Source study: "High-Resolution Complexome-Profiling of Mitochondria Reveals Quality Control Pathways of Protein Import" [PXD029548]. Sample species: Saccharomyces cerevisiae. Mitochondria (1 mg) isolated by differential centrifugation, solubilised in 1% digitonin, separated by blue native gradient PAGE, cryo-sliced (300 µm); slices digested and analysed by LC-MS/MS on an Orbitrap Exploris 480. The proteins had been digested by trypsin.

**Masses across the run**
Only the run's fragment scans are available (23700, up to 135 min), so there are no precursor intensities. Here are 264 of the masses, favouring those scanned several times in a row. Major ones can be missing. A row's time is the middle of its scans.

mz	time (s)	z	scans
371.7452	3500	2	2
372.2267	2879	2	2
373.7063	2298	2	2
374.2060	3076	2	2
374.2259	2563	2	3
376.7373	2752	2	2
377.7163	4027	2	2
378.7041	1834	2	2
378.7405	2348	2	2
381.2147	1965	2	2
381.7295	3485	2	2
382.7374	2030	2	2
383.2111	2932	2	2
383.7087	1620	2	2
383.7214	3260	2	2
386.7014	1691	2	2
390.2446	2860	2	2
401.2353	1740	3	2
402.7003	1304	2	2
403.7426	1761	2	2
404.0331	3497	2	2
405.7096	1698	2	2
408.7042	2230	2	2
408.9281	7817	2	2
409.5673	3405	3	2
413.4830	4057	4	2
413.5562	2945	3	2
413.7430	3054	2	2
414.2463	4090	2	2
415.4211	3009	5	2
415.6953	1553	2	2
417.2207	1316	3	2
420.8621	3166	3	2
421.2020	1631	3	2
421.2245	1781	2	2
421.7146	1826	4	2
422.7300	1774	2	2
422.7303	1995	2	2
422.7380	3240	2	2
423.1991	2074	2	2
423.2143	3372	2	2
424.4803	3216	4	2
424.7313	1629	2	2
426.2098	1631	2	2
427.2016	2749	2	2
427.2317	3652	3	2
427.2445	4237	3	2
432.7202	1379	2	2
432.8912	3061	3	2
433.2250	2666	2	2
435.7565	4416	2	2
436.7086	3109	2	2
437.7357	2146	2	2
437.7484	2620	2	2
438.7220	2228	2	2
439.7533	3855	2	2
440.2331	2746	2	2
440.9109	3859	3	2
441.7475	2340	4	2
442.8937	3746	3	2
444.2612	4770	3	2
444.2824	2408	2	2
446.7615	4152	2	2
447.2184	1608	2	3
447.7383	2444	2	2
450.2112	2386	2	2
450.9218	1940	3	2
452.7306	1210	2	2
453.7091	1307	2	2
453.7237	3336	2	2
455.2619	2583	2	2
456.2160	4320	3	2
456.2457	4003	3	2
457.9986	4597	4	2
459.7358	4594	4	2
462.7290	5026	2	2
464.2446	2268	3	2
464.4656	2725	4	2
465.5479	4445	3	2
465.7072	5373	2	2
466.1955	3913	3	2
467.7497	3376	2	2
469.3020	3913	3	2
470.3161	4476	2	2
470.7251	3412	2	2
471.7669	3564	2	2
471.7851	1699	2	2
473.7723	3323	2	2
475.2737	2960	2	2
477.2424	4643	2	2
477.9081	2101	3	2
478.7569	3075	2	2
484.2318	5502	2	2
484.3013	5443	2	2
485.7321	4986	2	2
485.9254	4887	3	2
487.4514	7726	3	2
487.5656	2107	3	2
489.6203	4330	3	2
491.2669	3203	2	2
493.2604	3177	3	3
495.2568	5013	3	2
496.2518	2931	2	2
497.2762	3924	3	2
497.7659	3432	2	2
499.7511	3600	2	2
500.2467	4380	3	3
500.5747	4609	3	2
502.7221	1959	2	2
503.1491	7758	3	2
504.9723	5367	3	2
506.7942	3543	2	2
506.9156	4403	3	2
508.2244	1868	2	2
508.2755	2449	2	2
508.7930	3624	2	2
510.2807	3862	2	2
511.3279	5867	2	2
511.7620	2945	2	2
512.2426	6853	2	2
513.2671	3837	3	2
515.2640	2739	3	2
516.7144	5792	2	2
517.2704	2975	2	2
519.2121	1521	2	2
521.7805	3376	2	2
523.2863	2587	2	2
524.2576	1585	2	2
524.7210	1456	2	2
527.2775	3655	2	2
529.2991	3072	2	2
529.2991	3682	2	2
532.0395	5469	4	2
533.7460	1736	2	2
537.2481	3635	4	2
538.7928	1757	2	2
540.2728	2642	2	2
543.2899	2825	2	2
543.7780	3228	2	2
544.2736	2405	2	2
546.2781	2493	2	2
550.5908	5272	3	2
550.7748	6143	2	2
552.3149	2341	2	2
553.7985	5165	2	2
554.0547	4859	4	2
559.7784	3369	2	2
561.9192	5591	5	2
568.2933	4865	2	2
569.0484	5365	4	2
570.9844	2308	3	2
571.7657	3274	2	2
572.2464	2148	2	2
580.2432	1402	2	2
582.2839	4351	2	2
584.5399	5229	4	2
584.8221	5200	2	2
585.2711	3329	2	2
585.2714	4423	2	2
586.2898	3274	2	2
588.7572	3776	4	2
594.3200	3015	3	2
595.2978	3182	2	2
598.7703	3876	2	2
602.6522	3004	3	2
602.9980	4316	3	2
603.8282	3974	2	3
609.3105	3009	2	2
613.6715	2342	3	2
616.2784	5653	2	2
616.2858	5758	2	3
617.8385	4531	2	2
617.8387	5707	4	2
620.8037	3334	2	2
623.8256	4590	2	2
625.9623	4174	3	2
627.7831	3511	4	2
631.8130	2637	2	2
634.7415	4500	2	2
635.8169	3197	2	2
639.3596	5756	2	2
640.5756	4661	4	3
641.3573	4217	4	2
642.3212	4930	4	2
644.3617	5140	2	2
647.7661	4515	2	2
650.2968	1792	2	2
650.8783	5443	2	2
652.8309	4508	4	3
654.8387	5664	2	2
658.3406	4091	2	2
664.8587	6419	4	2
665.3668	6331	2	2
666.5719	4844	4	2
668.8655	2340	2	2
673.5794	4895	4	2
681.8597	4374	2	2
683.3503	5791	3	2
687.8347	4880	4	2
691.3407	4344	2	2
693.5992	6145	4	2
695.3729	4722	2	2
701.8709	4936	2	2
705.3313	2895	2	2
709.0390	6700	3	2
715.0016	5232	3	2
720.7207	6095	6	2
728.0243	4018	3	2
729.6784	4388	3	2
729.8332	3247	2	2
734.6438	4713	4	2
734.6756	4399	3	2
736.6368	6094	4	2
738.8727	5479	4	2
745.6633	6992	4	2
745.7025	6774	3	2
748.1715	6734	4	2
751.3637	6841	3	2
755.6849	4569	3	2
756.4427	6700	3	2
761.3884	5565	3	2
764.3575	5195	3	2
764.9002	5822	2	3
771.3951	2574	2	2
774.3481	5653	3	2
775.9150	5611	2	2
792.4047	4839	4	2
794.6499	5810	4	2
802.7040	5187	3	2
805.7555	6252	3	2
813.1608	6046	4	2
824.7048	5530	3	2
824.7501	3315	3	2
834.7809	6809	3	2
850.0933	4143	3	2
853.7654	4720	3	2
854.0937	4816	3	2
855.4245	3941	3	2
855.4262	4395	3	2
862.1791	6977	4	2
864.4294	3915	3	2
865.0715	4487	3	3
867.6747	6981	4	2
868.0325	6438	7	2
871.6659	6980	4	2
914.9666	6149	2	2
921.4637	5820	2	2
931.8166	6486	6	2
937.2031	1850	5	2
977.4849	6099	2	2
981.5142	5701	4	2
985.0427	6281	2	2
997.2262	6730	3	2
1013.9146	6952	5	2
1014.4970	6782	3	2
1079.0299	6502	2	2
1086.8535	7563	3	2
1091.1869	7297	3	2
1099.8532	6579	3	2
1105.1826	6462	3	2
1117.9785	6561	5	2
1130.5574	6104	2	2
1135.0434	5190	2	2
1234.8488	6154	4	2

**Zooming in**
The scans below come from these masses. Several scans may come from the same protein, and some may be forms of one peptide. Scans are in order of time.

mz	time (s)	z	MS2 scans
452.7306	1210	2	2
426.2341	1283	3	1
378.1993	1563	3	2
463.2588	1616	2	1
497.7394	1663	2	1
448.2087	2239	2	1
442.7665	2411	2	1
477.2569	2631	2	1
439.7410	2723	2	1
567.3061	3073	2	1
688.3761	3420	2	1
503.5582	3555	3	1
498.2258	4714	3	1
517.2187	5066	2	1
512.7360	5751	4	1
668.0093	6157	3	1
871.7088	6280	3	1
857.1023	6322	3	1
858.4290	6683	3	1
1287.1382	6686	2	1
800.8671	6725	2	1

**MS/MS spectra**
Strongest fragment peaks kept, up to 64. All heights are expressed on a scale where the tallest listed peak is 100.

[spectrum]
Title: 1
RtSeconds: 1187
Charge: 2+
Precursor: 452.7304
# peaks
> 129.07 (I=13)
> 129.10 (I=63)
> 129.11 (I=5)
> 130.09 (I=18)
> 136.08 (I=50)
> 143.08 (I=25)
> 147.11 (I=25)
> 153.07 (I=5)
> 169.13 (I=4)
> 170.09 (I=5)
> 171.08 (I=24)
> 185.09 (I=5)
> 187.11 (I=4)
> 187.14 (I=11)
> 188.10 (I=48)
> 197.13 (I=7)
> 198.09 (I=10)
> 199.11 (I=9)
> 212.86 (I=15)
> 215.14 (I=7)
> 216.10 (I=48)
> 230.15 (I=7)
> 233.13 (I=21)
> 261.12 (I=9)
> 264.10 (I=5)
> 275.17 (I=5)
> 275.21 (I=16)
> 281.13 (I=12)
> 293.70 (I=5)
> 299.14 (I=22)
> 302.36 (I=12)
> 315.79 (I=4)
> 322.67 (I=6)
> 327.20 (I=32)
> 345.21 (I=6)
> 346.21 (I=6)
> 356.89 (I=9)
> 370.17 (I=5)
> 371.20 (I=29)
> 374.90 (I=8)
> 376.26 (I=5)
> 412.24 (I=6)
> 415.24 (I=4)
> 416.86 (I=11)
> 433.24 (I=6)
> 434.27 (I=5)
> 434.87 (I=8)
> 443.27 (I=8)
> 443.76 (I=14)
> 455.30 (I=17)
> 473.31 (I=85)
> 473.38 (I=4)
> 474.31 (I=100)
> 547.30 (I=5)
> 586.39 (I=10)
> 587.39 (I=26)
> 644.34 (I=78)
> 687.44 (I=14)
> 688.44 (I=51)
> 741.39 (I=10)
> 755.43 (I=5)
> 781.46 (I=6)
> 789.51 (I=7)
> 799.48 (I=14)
Fragment matches: y1-H2O 129.10 | y1-NH3 130.09 | Imm-Y 136.08 | y1 147.11 | a2 233.13 | b2 261.12 | y2 275.17 | int(PNS-H2O) 281.13 | int(PNS) 299.14 | y6^2 322.67 | y3 346.21 | int(PNSA) 370.17 | y7^2 371.20 | y4 433.24 | y6 644.34 | y7 741.39
Sequence: YPPNSAQK (high, 99%)
Another precursor seems to contribute: NTTIPTKK (2+), giving b2 216.10 | y2 275.21 | y3 376.26 | y4 473.31 | y5 586.39 | y6 687.44

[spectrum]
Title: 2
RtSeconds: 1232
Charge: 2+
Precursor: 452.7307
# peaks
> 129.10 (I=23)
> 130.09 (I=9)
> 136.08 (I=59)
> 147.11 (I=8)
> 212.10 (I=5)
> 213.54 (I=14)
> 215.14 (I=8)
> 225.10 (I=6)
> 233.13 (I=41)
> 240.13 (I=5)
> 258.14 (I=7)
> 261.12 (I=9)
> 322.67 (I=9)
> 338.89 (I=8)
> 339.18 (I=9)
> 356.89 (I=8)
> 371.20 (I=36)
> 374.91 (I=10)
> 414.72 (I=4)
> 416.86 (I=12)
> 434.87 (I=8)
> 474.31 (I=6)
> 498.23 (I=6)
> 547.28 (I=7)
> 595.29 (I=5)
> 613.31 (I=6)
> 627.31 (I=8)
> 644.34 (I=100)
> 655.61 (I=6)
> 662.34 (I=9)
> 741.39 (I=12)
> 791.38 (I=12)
The same precursor as scan 1. Recurring here: scan 1's b2, y1, y6, y6^2, y7 and y7^2.
Fragment matches: y1-H2O 129.10 | y1-NH3 130.09 | Imm-Y 136.08 | y1 147.11 | int(PN) 212.10 | a2 233.13 | y2-NH3 258.14 | b2 261.12 | y6^2 322.67 | y7^2 371.20 | int(PNSAQ) 498.23 | y5 547.28 | int(PPNSAQ) 595.29 | y6-NH3 627.31 | y6 644.34 | y7 741.39
Sequence: YPPNSAQK (fairly high, 95%)

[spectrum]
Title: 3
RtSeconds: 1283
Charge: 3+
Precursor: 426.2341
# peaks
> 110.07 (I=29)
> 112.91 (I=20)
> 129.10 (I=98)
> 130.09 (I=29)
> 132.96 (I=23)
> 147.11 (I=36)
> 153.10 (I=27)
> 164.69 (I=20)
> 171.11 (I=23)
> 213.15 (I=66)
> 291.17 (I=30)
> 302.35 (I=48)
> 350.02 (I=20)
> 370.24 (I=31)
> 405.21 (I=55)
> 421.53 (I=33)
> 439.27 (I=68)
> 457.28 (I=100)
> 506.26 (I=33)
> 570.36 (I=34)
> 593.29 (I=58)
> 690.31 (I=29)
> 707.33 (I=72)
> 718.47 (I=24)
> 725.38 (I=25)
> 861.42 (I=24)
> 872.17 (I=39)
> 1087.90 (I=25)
Fragment matches: y1-H2O 129.10 | y1-NH3 130.09 | y1 147.11 | int(AV) 171.11 | y3 291.17 | b4 370.24 | y4 405.21 | b5-H2O 439.27 | b5 457.28 | y5 506.26 | b6 570.36 | y6 593.29 | y7-NH3 690.31 | y7 707.33
Sequence: KAVASINSTNGSK (high, 99%)

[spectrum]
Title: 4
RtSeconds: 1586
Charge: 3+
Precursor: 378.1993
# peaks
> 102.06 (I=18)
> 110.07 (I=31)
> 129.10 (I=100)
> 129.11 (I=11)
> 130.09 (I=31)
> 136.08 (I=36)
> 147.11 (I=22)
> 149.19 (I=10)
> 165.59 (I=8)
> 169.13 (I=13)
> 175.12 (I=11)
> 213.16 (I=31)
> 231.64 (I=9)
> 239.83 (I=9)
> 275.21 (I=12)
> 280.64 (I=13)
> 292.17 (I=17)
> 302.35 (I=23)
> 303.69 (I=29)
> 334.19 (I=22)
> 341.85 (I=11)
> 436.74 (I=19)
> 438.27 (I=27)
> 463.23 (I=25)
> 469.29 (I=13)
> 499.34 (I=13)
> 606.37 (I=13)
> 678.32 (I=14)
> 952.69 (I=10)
Fragment matches: Imm-E 102.06 | Imm-H 110.07 | y1-H2O 129.10 | y1-NH3 130.09 | Imm-Y 136.08 | y1 147.11 | y2 275.21 | y5^2 303.69 | b3-CH4SO 334.19 | y7^2 436.74 | y3 438.27 | b4-CH4SO 463.23 | y5 606.37
Sequence: M(ox)IHEPAYKK (fairly high, 95%)

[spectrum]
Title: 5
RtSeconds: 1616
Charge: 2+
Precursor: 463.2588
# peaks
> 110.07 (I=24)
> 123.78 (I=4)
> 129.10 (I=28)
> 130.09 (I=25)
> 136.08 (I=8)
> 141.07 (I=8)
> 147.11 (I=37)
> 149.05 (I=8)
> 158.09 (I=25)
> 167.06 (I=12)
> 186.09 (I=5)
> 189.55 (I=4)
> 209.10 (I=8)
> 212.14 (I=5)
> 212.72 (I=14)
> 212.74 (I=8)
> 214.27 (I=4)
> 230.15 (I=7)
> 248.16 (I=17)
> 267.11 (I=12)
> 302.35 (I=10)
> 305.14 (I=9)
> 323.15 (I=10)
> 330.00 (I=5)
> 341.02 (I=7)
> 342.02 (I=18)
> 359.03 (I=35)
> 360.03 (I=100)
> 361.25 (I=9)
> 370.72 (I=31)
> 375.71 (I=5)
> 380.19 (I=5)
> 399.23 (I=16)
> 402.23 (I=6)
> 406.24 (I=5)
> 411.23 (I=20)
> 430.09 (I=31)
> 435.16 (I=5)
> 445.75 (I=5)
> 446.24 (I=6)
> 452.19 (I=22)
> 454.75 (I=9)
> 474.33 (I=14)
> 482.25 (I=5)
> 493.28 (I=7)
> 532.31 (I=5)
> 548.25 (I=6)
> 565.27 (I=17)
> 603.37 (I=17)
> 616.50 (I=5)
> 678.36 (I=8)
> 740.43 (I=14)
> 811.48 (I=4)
Fragment matches: Imm-H 110.07 | y1-H2O 129.10 | y1-NH3 130.09 | y1 147.11 | a2 158.09 | b2 186.09 | int(AH) 209.10 | y2-H2O 230.15 | y2 248.16 | int(HE) 267.11 | b3-H2O 305.14 | b3 323.15 | y3 361.25 | y6^2 370.72 | int(HEI) 380.19 | y7^2 406.24 | b4-NH3 435.16 | b4 452.19 | parent-NH3^2 454.75 | y4 474.33 | int(HEIL) 493.28 | b5-NH3 548.25 | b5 565.27 | y5 603.37 | b6 678.36 | y6 740.43 | y7 811.48
Sequence: NAHEILTK (high, 99%)

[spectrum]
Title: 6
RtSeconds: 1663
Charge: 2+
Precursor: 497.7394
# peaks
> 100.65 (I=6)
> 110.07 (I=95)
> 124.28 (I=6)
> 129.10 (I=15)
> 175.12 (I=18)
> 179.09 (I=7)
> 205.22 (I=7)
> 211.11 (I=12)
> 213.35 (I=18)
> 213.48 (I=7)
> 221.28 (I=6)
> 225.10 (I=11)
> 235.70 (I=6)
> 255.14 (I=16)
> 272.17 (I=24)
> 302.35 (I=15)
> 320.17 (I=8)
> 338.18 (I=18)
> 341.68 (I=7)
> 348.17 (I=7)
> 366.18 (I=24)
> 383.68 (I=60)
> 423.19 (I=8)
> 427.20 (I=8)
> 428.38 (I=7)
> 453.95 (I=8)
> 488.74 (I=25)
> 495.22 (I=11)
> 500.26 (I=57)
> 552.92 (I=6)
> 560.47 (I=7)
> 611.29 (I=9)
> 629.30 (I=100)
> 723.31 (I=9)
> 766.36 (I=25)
Fragment matches: Imm-H 110.07 | y1 175.12 | b2-H2O 211.11 | int(SH) 225.10 | y2-NH3 255.14 | y2 272.17 | a3 338.18 | b3-H2O 348.17 | b3 366.18 | y6^2 383.68 | y7^2 427.20 | parent-H2O^2 488.74 | b4 495.22 | y4 500.26 | y5-H2O 611.29 | y5 629.30 | b6 723.31 | y6 766.36
Sequence: (fo)-LSHENNPR (fairly high, 90%)

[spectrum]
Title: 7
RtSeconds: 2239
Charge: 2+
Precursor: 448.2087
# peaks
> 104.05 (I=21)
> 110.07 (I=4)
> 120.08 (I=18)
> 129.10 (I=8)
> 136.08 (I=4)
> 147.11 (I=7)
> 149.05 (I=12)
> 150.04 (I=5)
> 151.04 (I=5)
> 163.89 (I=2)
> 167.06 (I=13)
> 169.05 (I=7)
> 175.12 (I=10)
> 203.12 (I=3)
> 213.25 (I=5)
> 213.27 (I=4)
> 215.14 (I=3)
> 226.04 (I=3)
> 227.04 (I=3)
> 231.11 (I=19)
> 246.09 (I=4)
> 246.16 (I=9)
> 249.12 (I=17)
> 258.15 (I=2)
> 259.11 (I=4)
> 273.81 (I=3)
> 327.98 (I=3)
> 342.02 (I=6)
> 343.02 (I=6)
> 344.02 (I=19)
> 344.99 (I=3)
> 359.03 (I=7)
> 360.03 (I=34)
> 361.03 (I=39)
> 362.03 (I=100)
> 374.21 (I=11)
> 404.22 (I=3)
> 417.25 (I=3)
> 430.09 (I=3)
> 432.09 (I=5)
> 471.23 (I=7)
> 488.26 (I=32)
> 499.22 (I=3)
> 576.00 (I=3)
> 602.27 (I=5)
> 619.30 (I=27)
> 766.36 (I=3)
Fragment matches: Imm-M 104.05 | Imm-F 120.08 | y1 175.12 | y2 246.16 | a2 249.12 | b2-H2O 259.11 | y3 374.21 | y4-NH3 471.23 | y4 488.26 | y5-NH3 602.27 | y5 619.30 | y6 766.36
Sequence: EFMNQAR (high, 99%)

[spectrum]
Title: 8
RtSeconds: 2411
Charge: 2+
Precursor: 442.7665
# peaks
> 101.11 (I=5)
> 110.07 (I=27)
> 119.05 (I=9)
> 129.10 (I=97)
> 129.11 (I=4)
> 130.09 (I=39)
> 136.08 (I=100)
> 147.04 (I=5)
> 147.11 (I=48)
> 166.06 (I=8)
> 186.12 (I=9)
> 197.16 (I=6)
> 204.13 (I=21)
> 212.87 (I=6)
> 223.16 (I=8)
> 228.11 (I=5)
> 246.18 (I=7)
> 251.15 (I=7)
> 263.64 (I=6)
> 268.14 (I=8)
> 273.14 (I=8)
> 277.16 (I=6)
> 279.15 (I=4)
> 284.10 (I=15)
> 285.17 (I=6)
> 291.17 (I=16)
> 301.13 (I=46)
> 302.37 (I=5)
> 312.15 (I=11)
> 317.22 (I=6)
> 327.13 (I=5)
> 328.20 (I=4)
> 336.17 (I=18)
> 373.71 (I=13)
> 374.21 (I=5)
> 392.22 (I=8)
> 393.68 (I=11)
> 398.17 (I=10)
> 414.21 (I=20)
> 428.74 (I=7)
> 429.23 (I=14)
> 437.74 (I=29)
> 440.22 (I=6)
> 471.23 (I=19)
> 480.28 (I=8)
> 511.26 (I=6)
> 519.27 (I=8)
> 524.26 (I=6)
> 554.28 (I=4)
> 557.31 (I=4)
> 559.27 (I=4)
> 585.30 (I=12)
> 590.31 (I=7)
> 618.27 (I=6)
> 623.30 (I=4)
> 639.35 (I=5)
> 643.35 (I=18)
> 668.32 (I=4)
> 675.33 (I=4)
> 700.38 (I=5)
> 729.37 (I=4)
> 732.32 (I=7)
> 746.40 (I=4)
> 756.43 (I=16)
Fragment matches: a1 101.11 | y1-H2O 129.10 | y1-NH3 130.09 | Imm-Y 136.08 | y1 147.11 | y2 246.18 | y3 317.22 | int(YYA) 398.17 | int(LYY) 440.22 | y4 480.28 | b5 639.35 | y5 643.35 | y6 756.43
Sequence: KLYYAVK (high, 99%)

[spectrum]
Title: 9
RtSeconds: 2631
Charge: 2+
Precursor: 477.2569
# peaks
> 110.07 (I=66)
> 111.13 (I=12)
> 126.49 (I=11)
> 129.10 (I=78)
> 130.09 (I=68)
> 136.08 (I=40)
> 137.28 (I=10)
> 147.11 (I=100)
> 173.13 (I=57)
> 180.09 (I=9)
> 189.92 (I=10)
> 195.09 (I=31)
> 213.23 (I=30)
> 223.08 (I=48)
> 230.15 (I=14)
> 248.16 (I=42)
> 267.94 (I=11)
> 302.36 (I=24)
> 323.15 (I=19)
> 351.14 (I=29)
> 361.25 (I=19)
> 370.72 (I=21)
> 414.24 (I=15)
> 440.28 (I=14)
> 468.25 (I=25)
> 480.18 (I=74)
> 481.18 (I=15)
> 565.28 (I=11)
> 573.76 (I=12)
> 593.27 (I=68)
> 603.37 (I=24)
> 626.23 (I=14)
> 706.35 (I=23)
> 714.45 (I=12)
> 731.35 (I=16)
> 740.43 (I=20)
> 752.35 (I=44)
Relative to scan 5, this peptide measures about 28.00 Da heavier. Shared peaks include that scan's y1, y2, y3, y6 and y6^2. Shifted by that mass: scan 5's b3 to 351.14, b4 to 480.18, b5 to 593.27, b6 to 706.35.
Fragment matches: Imm-H 110.07 | y1-H2O 129.10 | y1-NH3 130.09 | y1 147.11 | y2-H2O 230.15 | y2 248.16 | a3 323.15 | b3 351.14 | y3 361.25 | y6^2 370.72 | parent-H2O^2 468.25 | b4 480.18 | b5 593.27 | b6 706.35 | y6 740.43
Sequence: (fo)-NAHEILTK (fairly high, 85%)

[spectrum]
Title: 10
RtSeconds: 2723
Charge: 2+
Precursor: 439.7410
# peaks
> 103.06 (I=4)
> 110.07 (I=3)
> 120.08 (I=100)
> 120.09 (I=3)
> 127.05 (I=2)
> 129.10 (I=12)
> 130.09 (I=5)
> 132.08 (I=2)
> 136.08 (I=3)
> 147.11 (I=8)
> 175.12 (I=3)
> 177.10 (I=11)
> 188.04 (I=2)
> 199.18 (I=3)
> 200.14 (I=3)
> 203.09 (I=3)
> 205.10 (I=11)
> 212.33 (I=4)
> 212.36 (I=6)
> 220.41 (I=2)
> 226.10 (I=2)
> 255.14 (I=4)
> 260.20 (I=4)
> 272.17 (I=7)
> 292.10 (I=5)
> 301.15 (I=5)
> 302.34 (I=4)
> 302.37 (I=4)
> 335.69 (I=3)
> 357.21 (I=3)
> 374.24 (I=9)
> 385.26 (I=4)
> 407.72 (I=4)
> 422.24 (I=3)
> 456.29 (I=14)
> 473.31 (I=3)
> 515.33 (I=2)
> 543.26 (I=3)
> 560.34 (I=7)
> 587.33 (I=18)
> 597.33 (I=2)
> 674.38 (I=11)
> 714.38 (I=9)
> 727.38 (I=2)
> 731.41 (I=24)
Fragment matches: Imm-F 120.08 | y1-H2O 129.10 | y1-NH3 130.09 | y1 147.11 | a2 177.10 | b2 205.10 | y2 260.20 | int(NSV) 301.15 | y3-NH3 357.21 | y3 374.24 | y4 473.31 | y5 560.34 | y6 674.38 | y7-NH3 714.38 | y7 731.41
Sequence: FGNSVNLK (high, 99%)

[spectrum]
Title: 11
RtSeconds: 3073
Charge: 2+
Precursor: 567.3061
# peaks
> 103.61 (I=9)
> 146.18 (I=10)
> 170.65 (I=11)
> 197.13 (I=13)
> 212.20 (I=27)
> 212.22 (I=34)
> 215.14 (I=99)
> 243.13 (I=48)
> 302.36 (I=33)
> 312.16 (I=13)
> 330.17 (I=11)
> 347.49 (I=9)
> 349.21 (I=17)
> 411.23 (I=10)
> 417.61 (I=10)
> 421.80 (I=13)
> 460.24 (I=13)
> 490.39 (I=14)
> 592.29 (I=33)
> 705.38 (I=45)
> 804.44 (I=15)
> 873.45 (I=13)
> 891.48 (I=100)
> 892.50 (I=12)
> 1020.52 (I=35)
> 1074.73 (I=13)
Fragment matches: a2 215.14 | b2 243.13 | b3-H2O 312.16 | b3 330.17 | y3 349.21 | y4-H2O 460.24 | y5 592.29 | y6 705.38 | y7 804.44 | y8 891.48 | y9 1020.52
Sequence: IESVLNETTK (high, 99%)

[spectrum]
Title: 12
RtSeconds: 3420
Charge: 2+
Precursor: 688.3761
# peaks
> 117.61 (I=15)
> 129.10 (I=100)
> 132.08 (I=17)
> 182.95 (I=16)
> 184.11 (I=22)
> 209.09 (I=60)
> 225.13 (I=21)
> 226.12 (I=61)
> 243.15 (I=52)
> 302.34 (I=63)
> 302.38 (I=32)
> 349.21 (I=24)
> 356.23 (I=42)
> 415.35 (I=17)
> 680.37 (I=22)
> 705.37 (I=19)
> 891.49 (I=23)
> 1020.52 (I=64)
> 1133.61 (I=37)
Relative to scan 11, the neutral mass is about 242.14 Da heavier. Shared peaks include scan 11's y3, y6, y8 and y9.
Fragment matches: y1-H2O 129.10 | b2-H2O 225.13 | b2-NH3 226.12 | b2 243.15 | y3 349.21 | b3 356.23 | y6 705.37 | y8 891.49 | y9 1020.52 | y10 1133.61
Sequence: NKIESVLNETTK (fairly high, 90%)

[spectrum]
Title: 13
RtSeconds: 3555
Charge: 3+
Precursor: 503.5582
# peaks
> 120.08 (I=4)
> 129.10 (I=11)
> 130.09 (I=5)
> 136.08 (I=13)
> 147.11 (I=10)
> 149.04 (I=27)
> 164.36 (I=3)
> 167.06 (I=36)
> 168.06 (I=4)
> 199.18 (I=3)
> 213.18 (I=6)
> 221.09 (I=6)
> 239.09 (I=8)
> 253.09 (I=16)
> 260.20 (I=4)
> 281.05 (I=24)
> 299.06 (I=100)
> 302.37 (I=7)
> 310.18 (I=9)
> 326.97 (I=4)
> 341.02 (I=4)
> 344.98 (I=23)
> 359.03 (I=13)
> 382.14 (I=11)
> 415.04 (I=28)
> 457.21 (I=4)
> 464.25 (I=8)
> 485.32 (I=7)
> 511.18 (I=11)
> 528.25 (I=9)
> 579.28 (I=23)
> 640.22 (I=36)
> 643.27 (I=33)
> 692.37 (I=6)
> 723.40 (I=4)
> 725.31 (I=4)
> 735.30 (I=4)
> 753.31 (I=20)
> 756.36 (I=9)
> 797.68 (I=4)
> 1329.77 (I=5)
Fragment matches: y1-H2O 129.10 | y1-NH3 130.09 | Imm-Y 136.08 | y1 147.11 | b2 253.09 | y2 310.18 | b3 382.14 | y3 457.21 | y4-CH4SO 464.25 | b4 511.18 | y4 528.25 | y5-CH4SO 579.28 | b5 640.22 | y5 643.27 | y6-CH4SO 692.37 | a6 725.31 | b6-H2O 735.30 | b6 753.31 | y6 756.36
Sequence: DHEEELIDAM(ox)YK (high, 99%)

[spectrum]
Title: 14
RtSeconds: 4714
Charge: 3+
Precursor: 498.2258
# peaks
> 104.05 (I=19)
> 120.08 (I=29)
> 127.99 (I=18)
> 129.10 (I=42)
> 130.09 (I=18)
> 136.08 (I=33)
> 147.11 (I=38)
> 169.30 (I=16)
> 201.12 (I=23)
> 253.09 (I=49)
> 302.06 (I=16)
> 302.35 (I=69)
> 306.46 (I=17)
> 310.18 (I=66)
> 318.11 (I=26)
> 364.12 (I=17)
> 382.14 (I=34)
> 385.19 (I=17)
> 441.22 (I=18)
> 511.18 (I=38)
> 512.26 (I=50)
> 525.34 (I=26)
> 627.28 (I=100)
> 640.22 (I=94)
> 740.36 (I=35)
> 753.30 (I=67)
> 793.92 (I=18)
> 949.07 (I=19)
Against scan 13, the neutral mass is about 16.00 Da lighter. Recurring here: scan 13's b2, b3, b4, b5, b6, y1 and y2. Moved by the same mass: scan 13's y3 to 441.22, y4 to 512.26, y5 to 627.28, y6 to 740.36.
Fragment matches: Imm-M 104.05 | y1-H2O 129.10 | y1-NH3 130.09 | Imm-Y 136.08 | y1 147.11 | b2 253.09 | y2 310.18 | int(DAM) 318.11 | b3-H2O 364.12 | b3 382.14 | y3 441.22 | b4 511.18 | y4 512.26 | y5 627.28 | b5 640.22 | y6 740.36 | b6 753.30
Sequence: DHEEELIDAMYK (high, 99%)

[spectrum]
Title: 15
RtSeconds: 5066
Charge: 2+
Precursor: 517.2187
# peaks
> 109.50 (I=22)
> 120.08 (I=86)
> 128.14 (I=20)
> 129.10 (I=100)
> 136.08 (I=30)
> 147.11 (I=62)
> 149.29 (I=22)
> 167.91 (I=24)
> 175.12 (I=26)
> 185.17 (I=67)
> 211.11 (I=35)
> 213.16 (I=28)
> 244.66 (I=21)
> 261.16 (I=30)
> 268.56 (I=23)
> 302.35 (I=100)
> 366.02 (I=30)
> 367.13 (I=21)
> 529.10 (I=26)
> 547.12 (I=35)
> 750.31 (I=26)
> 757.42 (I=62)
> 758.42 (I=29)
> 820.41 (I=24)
Fragment matches: no assignments
Sequence: no reliable match

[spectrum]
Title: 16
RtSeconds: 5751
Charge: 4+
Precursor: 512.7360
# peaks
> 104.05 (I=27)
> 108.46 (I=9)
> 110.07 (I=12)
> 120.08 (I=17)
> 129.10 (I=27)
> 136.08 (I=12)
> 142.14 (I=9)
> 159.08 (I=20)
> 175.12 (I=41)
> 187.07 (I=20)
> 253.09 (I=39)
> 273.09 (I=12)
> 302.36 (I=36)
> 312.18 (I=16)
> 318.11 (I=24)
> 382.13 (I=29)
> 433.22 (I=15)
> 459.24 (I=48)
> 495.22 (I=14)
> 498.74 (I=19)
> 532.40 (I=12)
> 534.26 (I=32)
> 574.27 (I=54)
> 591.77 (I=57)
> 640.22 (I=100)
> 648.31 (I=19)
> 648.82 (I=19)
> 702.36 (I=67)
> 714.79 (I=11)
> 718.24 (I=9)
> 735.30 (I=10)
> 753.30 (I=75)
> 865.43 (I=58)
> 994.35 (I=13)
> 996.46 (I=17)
Against scan 14, this peptide measures about 555.26 Da heavier. The peaks in common include that scan's b2, b3, b5 and b6. Shifted by that mass: that scan's y1 to 702.36 (y5 here), y2 to 865.43 (y6 here), y3 to 996.46 (y7 here).
Fragment matches: Imm-M 104.05 | Imm-H 110.07 | Imm-F 120.08 | Imm-Y 136.08 | int(DA-CO) 159.08 | y1 175.12 | int(DA) 187.07 | b2 253.09 | y2 312.18 | int(DAM) 318.11 | b3 382.13 | y6^2 433.22 | y3 459.24 | y7^2 498.74 | y8^2 534.26 | y4 574.27 | y9^2 591.77 | b5 640.22 | y10^2 648.31 | y5 702.36 | b6-H2O 735.30 | b6 753.30 | y6 865.43 | y7 996.46
Sequence: DHEEELIDAMYKDFHR (high, 99%)

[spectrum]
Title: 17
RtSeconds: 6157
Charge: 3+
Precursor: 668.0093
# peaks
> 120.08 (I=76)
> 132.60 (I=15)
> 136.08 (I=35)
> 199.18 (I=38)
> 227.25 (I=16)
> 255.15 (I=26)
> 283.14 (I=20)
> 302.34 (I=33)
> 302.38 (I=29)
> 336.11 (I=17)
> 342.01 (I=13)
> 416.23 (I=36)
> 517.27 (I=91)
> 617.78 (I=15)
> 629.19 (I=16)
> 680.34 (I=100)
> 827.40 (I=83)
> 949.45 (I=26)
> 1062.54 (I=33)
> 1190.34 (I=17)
Fragment matches: Imm-F 120.08 | Imm-Y 136.08 | a2 199.18 | y2-NH3 255.15 | y4 416.23 | y5 517.27 | y6 680.34 | y7 827.40 | b8 949.45 | b9 1062.54
Sequence: LLDC(cam)GKFDLIFYTGSPR (fairly high, 90%)

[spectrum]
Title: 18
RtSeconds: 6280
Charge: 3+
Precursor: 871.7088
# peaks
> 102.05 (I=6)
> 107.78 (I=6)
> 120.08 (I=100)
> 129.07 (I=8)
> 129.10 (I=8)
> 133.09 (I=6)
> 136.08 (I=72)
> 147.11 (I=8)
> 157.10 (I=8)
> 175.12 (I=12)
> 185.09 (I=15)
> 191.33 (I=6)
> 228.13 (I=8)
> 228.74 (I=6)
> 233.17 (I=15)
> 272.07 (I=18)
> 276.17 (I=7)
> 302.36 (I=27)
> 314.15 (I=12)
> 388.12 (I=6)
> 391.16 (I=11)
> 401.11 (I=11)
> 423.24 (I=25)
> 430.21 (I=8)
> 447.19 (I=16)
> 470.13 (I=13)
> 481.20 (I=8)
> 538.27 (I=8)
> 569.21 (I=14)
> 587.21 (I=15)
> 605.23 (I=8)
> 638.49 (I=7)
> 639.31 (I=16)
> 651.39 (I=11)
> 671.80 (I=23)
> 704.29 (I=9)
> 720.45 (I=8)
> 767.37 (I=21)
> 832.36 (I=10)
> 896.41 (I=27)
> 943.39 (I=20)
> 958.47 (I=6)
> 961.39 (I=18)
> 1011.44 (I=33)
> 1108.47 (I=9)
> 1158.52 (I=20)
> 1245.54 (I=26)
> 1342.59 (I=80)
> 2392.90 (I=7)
Fragment matches: a1 102.05 | Imm-F 120.08 | Imm-Y 136.08 | int(PS-CO) 157.10 | y1 175.12 | int(PS) 185.09 | int(LN) 228.13 | b2-H2O 272.07 | y2 276.17 | int(NEF) 391.16 | b3-H2O 401.11 | y3 423.24 | int(PSFD) 447.19 | y4 538.27 | b5-H2O 587.21 | b5 605.23 | y5 639.31 | y11^2 671.80 | int(PSFDEQ) 704.29 | y6 767.37 | b7 832.36 | y7 896.41 | b8-H2O 943.39 | b8 961.39 | y8 1011.44 | b9 1108.47 | y9 1158.52 | y10 1245.54 | y11 1342.59
Sequence: EC(cam)ESVLNEFYPSFDEQTDFTR (high, 99%)

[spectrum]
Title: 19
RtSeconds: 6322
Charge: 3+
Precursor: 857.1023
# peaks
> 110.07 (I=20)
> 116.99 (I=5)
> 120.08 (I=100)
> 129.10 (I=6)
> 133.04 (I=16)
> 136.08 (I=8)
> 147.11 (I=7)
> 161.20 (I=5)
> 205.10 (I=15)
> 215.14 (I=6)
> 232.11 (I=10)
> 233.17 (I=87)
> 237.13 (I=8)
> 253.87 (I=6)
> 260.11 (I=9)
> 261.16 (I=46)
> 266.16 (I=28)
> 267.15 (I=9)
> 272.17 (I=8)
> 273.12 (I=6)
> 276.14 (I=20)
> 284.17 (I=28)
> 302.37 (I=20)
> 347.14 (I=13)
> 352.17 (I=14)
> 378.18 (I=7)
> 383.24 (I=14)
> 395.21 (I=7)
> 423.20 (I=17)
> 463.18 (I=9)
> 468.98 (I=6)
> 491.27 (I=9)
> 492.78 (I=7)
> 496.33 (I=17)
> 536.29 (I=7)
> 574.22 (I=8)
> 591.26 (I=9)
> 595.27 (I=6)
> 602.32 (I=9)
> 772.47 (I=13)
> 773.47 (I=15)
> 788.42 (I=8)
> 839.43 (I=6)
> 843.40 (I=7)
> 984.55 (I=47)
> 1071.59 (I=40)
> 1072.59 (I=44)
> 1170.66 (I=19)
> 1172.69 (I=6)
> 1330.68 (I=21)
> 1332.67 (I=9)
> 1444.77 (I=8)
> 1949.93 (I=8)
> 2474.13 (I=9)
Fragment matches: Imm-H 110.07 | Imm-F 120.08 | y1-H2O 129.10 | Imm-C(cam) 133.04 | Imm-Y 136.08 | y1 147.11 | int(FG) 205.10 | int(C(cam)V-CO) 232.11 | a2 233.17 | int(VH) 237.13 | int(C(cam)V) 260.11 | b2 261.16 | y2-H2O 266.16 | y2-NH3 267.15 | int(SGQ) 273.12 | int(FGA) 276.14 | y2 284.17 | int(C(cam)VS) 347.14 | int(FFG) 352.17 | y3 383.24 | int(FFGA) 423.20 | int(SPDY) 463.18 | y8^2 492.78 | y4 496.33 | b5 536.29 | int(PDYLL) 602.32 | y6 772.47 | y8 984.55 | y9 1071.59 | y9 13C 1072.59 | y10 1170.66 | y11 1330.68
Sequence: IFFGAFGNSGQIC(cam)VSPDYLLVHK (high, 99%)

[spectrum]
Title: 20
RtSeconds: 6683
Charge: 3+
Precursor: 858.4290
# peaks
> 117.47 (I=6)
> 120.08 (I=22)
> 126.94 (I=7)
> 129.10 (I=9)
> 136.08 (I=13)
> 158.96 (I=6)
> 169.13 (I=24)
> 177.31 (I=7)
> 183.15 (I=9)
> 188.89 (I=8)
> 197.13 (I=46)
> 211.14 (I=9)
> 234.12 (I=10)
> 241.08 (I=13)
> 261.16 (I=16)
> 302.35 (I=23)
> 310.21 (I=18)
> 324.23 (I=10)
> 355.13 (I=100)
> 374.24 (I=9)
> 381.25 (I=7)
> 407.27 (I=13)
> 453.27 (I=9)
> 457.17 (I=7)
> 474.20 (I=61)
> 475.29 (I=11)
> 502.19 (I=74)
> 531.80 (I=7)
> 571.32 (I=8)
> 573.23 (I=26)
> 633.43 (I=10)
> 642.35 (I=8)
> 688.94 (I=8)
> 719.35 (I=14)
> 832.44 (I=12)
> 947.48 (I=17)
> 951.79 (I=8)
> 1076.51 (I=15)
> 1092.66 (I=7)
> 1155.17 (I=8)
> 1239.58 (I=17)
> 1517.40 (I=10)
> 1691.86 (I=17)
Fragment matches: Imm-F 120.08 | y1-H2O 129.10 | Imm-Y 136.08 | int(PV-CO) 169.13 | int(LP-CO) 183.15 | int(PV) 197.13 | int(LP) 211.14 | b2 241.08 | y2 261.16 | int(PVL) 310.21 | int(LPI) 324.23 | b3 355.13 | y3 374.24 | int(APVL) 381.25 | int(PVLP) 407.27 | int(PIIE) 453.27 | a4 474.20 | y4 475.29 | b4 502.19 | b5 573.23 | int(PVLPII) 633.43 | y6 719.35 | y7 832.44 | y8 947.48 | y9 1076.51 | y10 1239.58 | y14 1691.86
Sequence: (pyro)-QENFAPVLPIIEYEDLDETINK (high, 99%)

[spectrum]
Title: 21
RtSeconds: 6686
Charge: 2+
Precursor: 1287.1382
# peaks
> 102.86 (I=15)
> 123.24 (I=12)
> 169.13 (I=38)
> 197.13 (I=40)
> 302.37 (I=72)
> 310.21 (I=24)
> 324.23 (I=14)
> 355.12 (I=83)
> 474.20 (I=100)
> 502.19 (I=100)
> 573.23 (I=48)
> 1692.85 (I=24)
Same neutral mass as scan 20, at another charge and at about the same time. Shared peaks include scan 20's b3, b4 and b5.
Fragment matches: int(PV-CO) 169.13 | int(PV) 197.13 | int(PVL) 310.21 | int(LPI) 324.23 | b3 355.12 | a4 474.20 | b4 502.19 | b5 573.23
Sequence: (pyro)-QENFAPVLPIIEYEDLDETINK (low, 60%)

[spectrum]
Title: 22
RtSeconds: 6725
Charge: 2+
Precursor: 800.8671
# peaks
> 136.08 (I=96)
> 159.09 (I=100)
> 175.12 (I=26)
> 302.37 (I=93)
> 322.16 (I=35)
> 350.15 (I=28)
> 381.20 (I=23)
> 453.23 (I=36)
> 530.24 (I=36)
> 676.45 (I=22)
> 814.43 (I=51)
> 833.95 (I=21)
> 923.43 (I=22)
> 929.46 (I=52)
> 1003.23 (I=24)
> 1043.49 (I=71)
Fragment matches: Imm-Y 136.08 | Imm-W 159.09 | y1 175.12 | int(YW-CO) 322.16 | int(YW) 350.15 | y3 453.23 | y6 814.43 | y7 929.46 | y8 1043.49
Sequence: (pyro)-QPYWNDFTLFMR (fairly high, 90%)

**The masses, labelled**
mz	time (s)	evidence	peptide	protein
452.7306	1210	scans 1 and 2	YPPNSAQK	HFD1
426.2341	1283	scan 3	KAVASINSTNGSK	HFD1
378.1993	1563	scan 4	M(ox)IHEPAYKK	HFD1
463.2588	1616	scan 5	NAHEILTK	YNR021W
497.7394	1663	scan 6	(fo)-LSHENNPR	HFD1
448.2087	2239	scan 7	EFMNQAR	YNR021W
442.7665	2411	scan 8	KLYYAVK	HFD1
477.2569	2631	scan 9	(fo)-NAHEILTK	YNR021W
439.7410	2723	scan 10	FGNSVNLK	YNR021W
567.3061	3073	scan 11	IESVLNETTK	HFD1
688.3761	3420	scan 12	NKIESVLNETTK	HFD1
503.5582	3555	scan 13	DHEEELIDAM(ox)YK	HFD1
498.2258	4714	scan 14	DHEEELIDAMYK	HFD1
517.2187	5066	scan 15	unlabelled	-
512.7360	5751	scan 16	DHEEELIDAMYKDFHR	HFD1
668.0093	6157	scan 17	LLDC(cam)GKFDLIFYTGSPR	HFD1
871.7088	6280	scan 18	EC(cam)ESVLNEFYPSFDEQTDFTR	HFD1
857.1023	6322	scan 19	IFFGAFGNSGQIC(cam)VSPDYLLVHK	HFD1
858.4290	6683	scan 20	(pyro)-QENFAPVLPIIEYEDLDETINK	HFD1
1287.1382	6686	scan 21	(pyro)-QENFAPVLPIIEYEDLDETINK (uncertain)	HFD1, if the peptide is right
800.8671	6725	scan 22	(pyro)-QPYWNDFTLFMR	HFD1

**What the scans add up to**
- Scans 1, 2, 3, 4, 6, 8, 11, 12, 13, 14, 16, 17, 18, 19, 20 and 22: 14 peptides of Fatty aldehyde dehydrogenase HFD1 (HFD1, Q04458). These scans cover residues 35-42, 55-89, 201-217, 261-283, 292-333, 368-389 and 467-486 of its 532 residues. Scan 21 may belong here too.
- Scans 5, 7, 9 and 10: 3 peptides of UPF0674 endoplasmic reticulum membrane protein YNR021W (YNR021W, P53723). These scans cover residues 64-71, 183-190 and 201-207 of its 404 residues.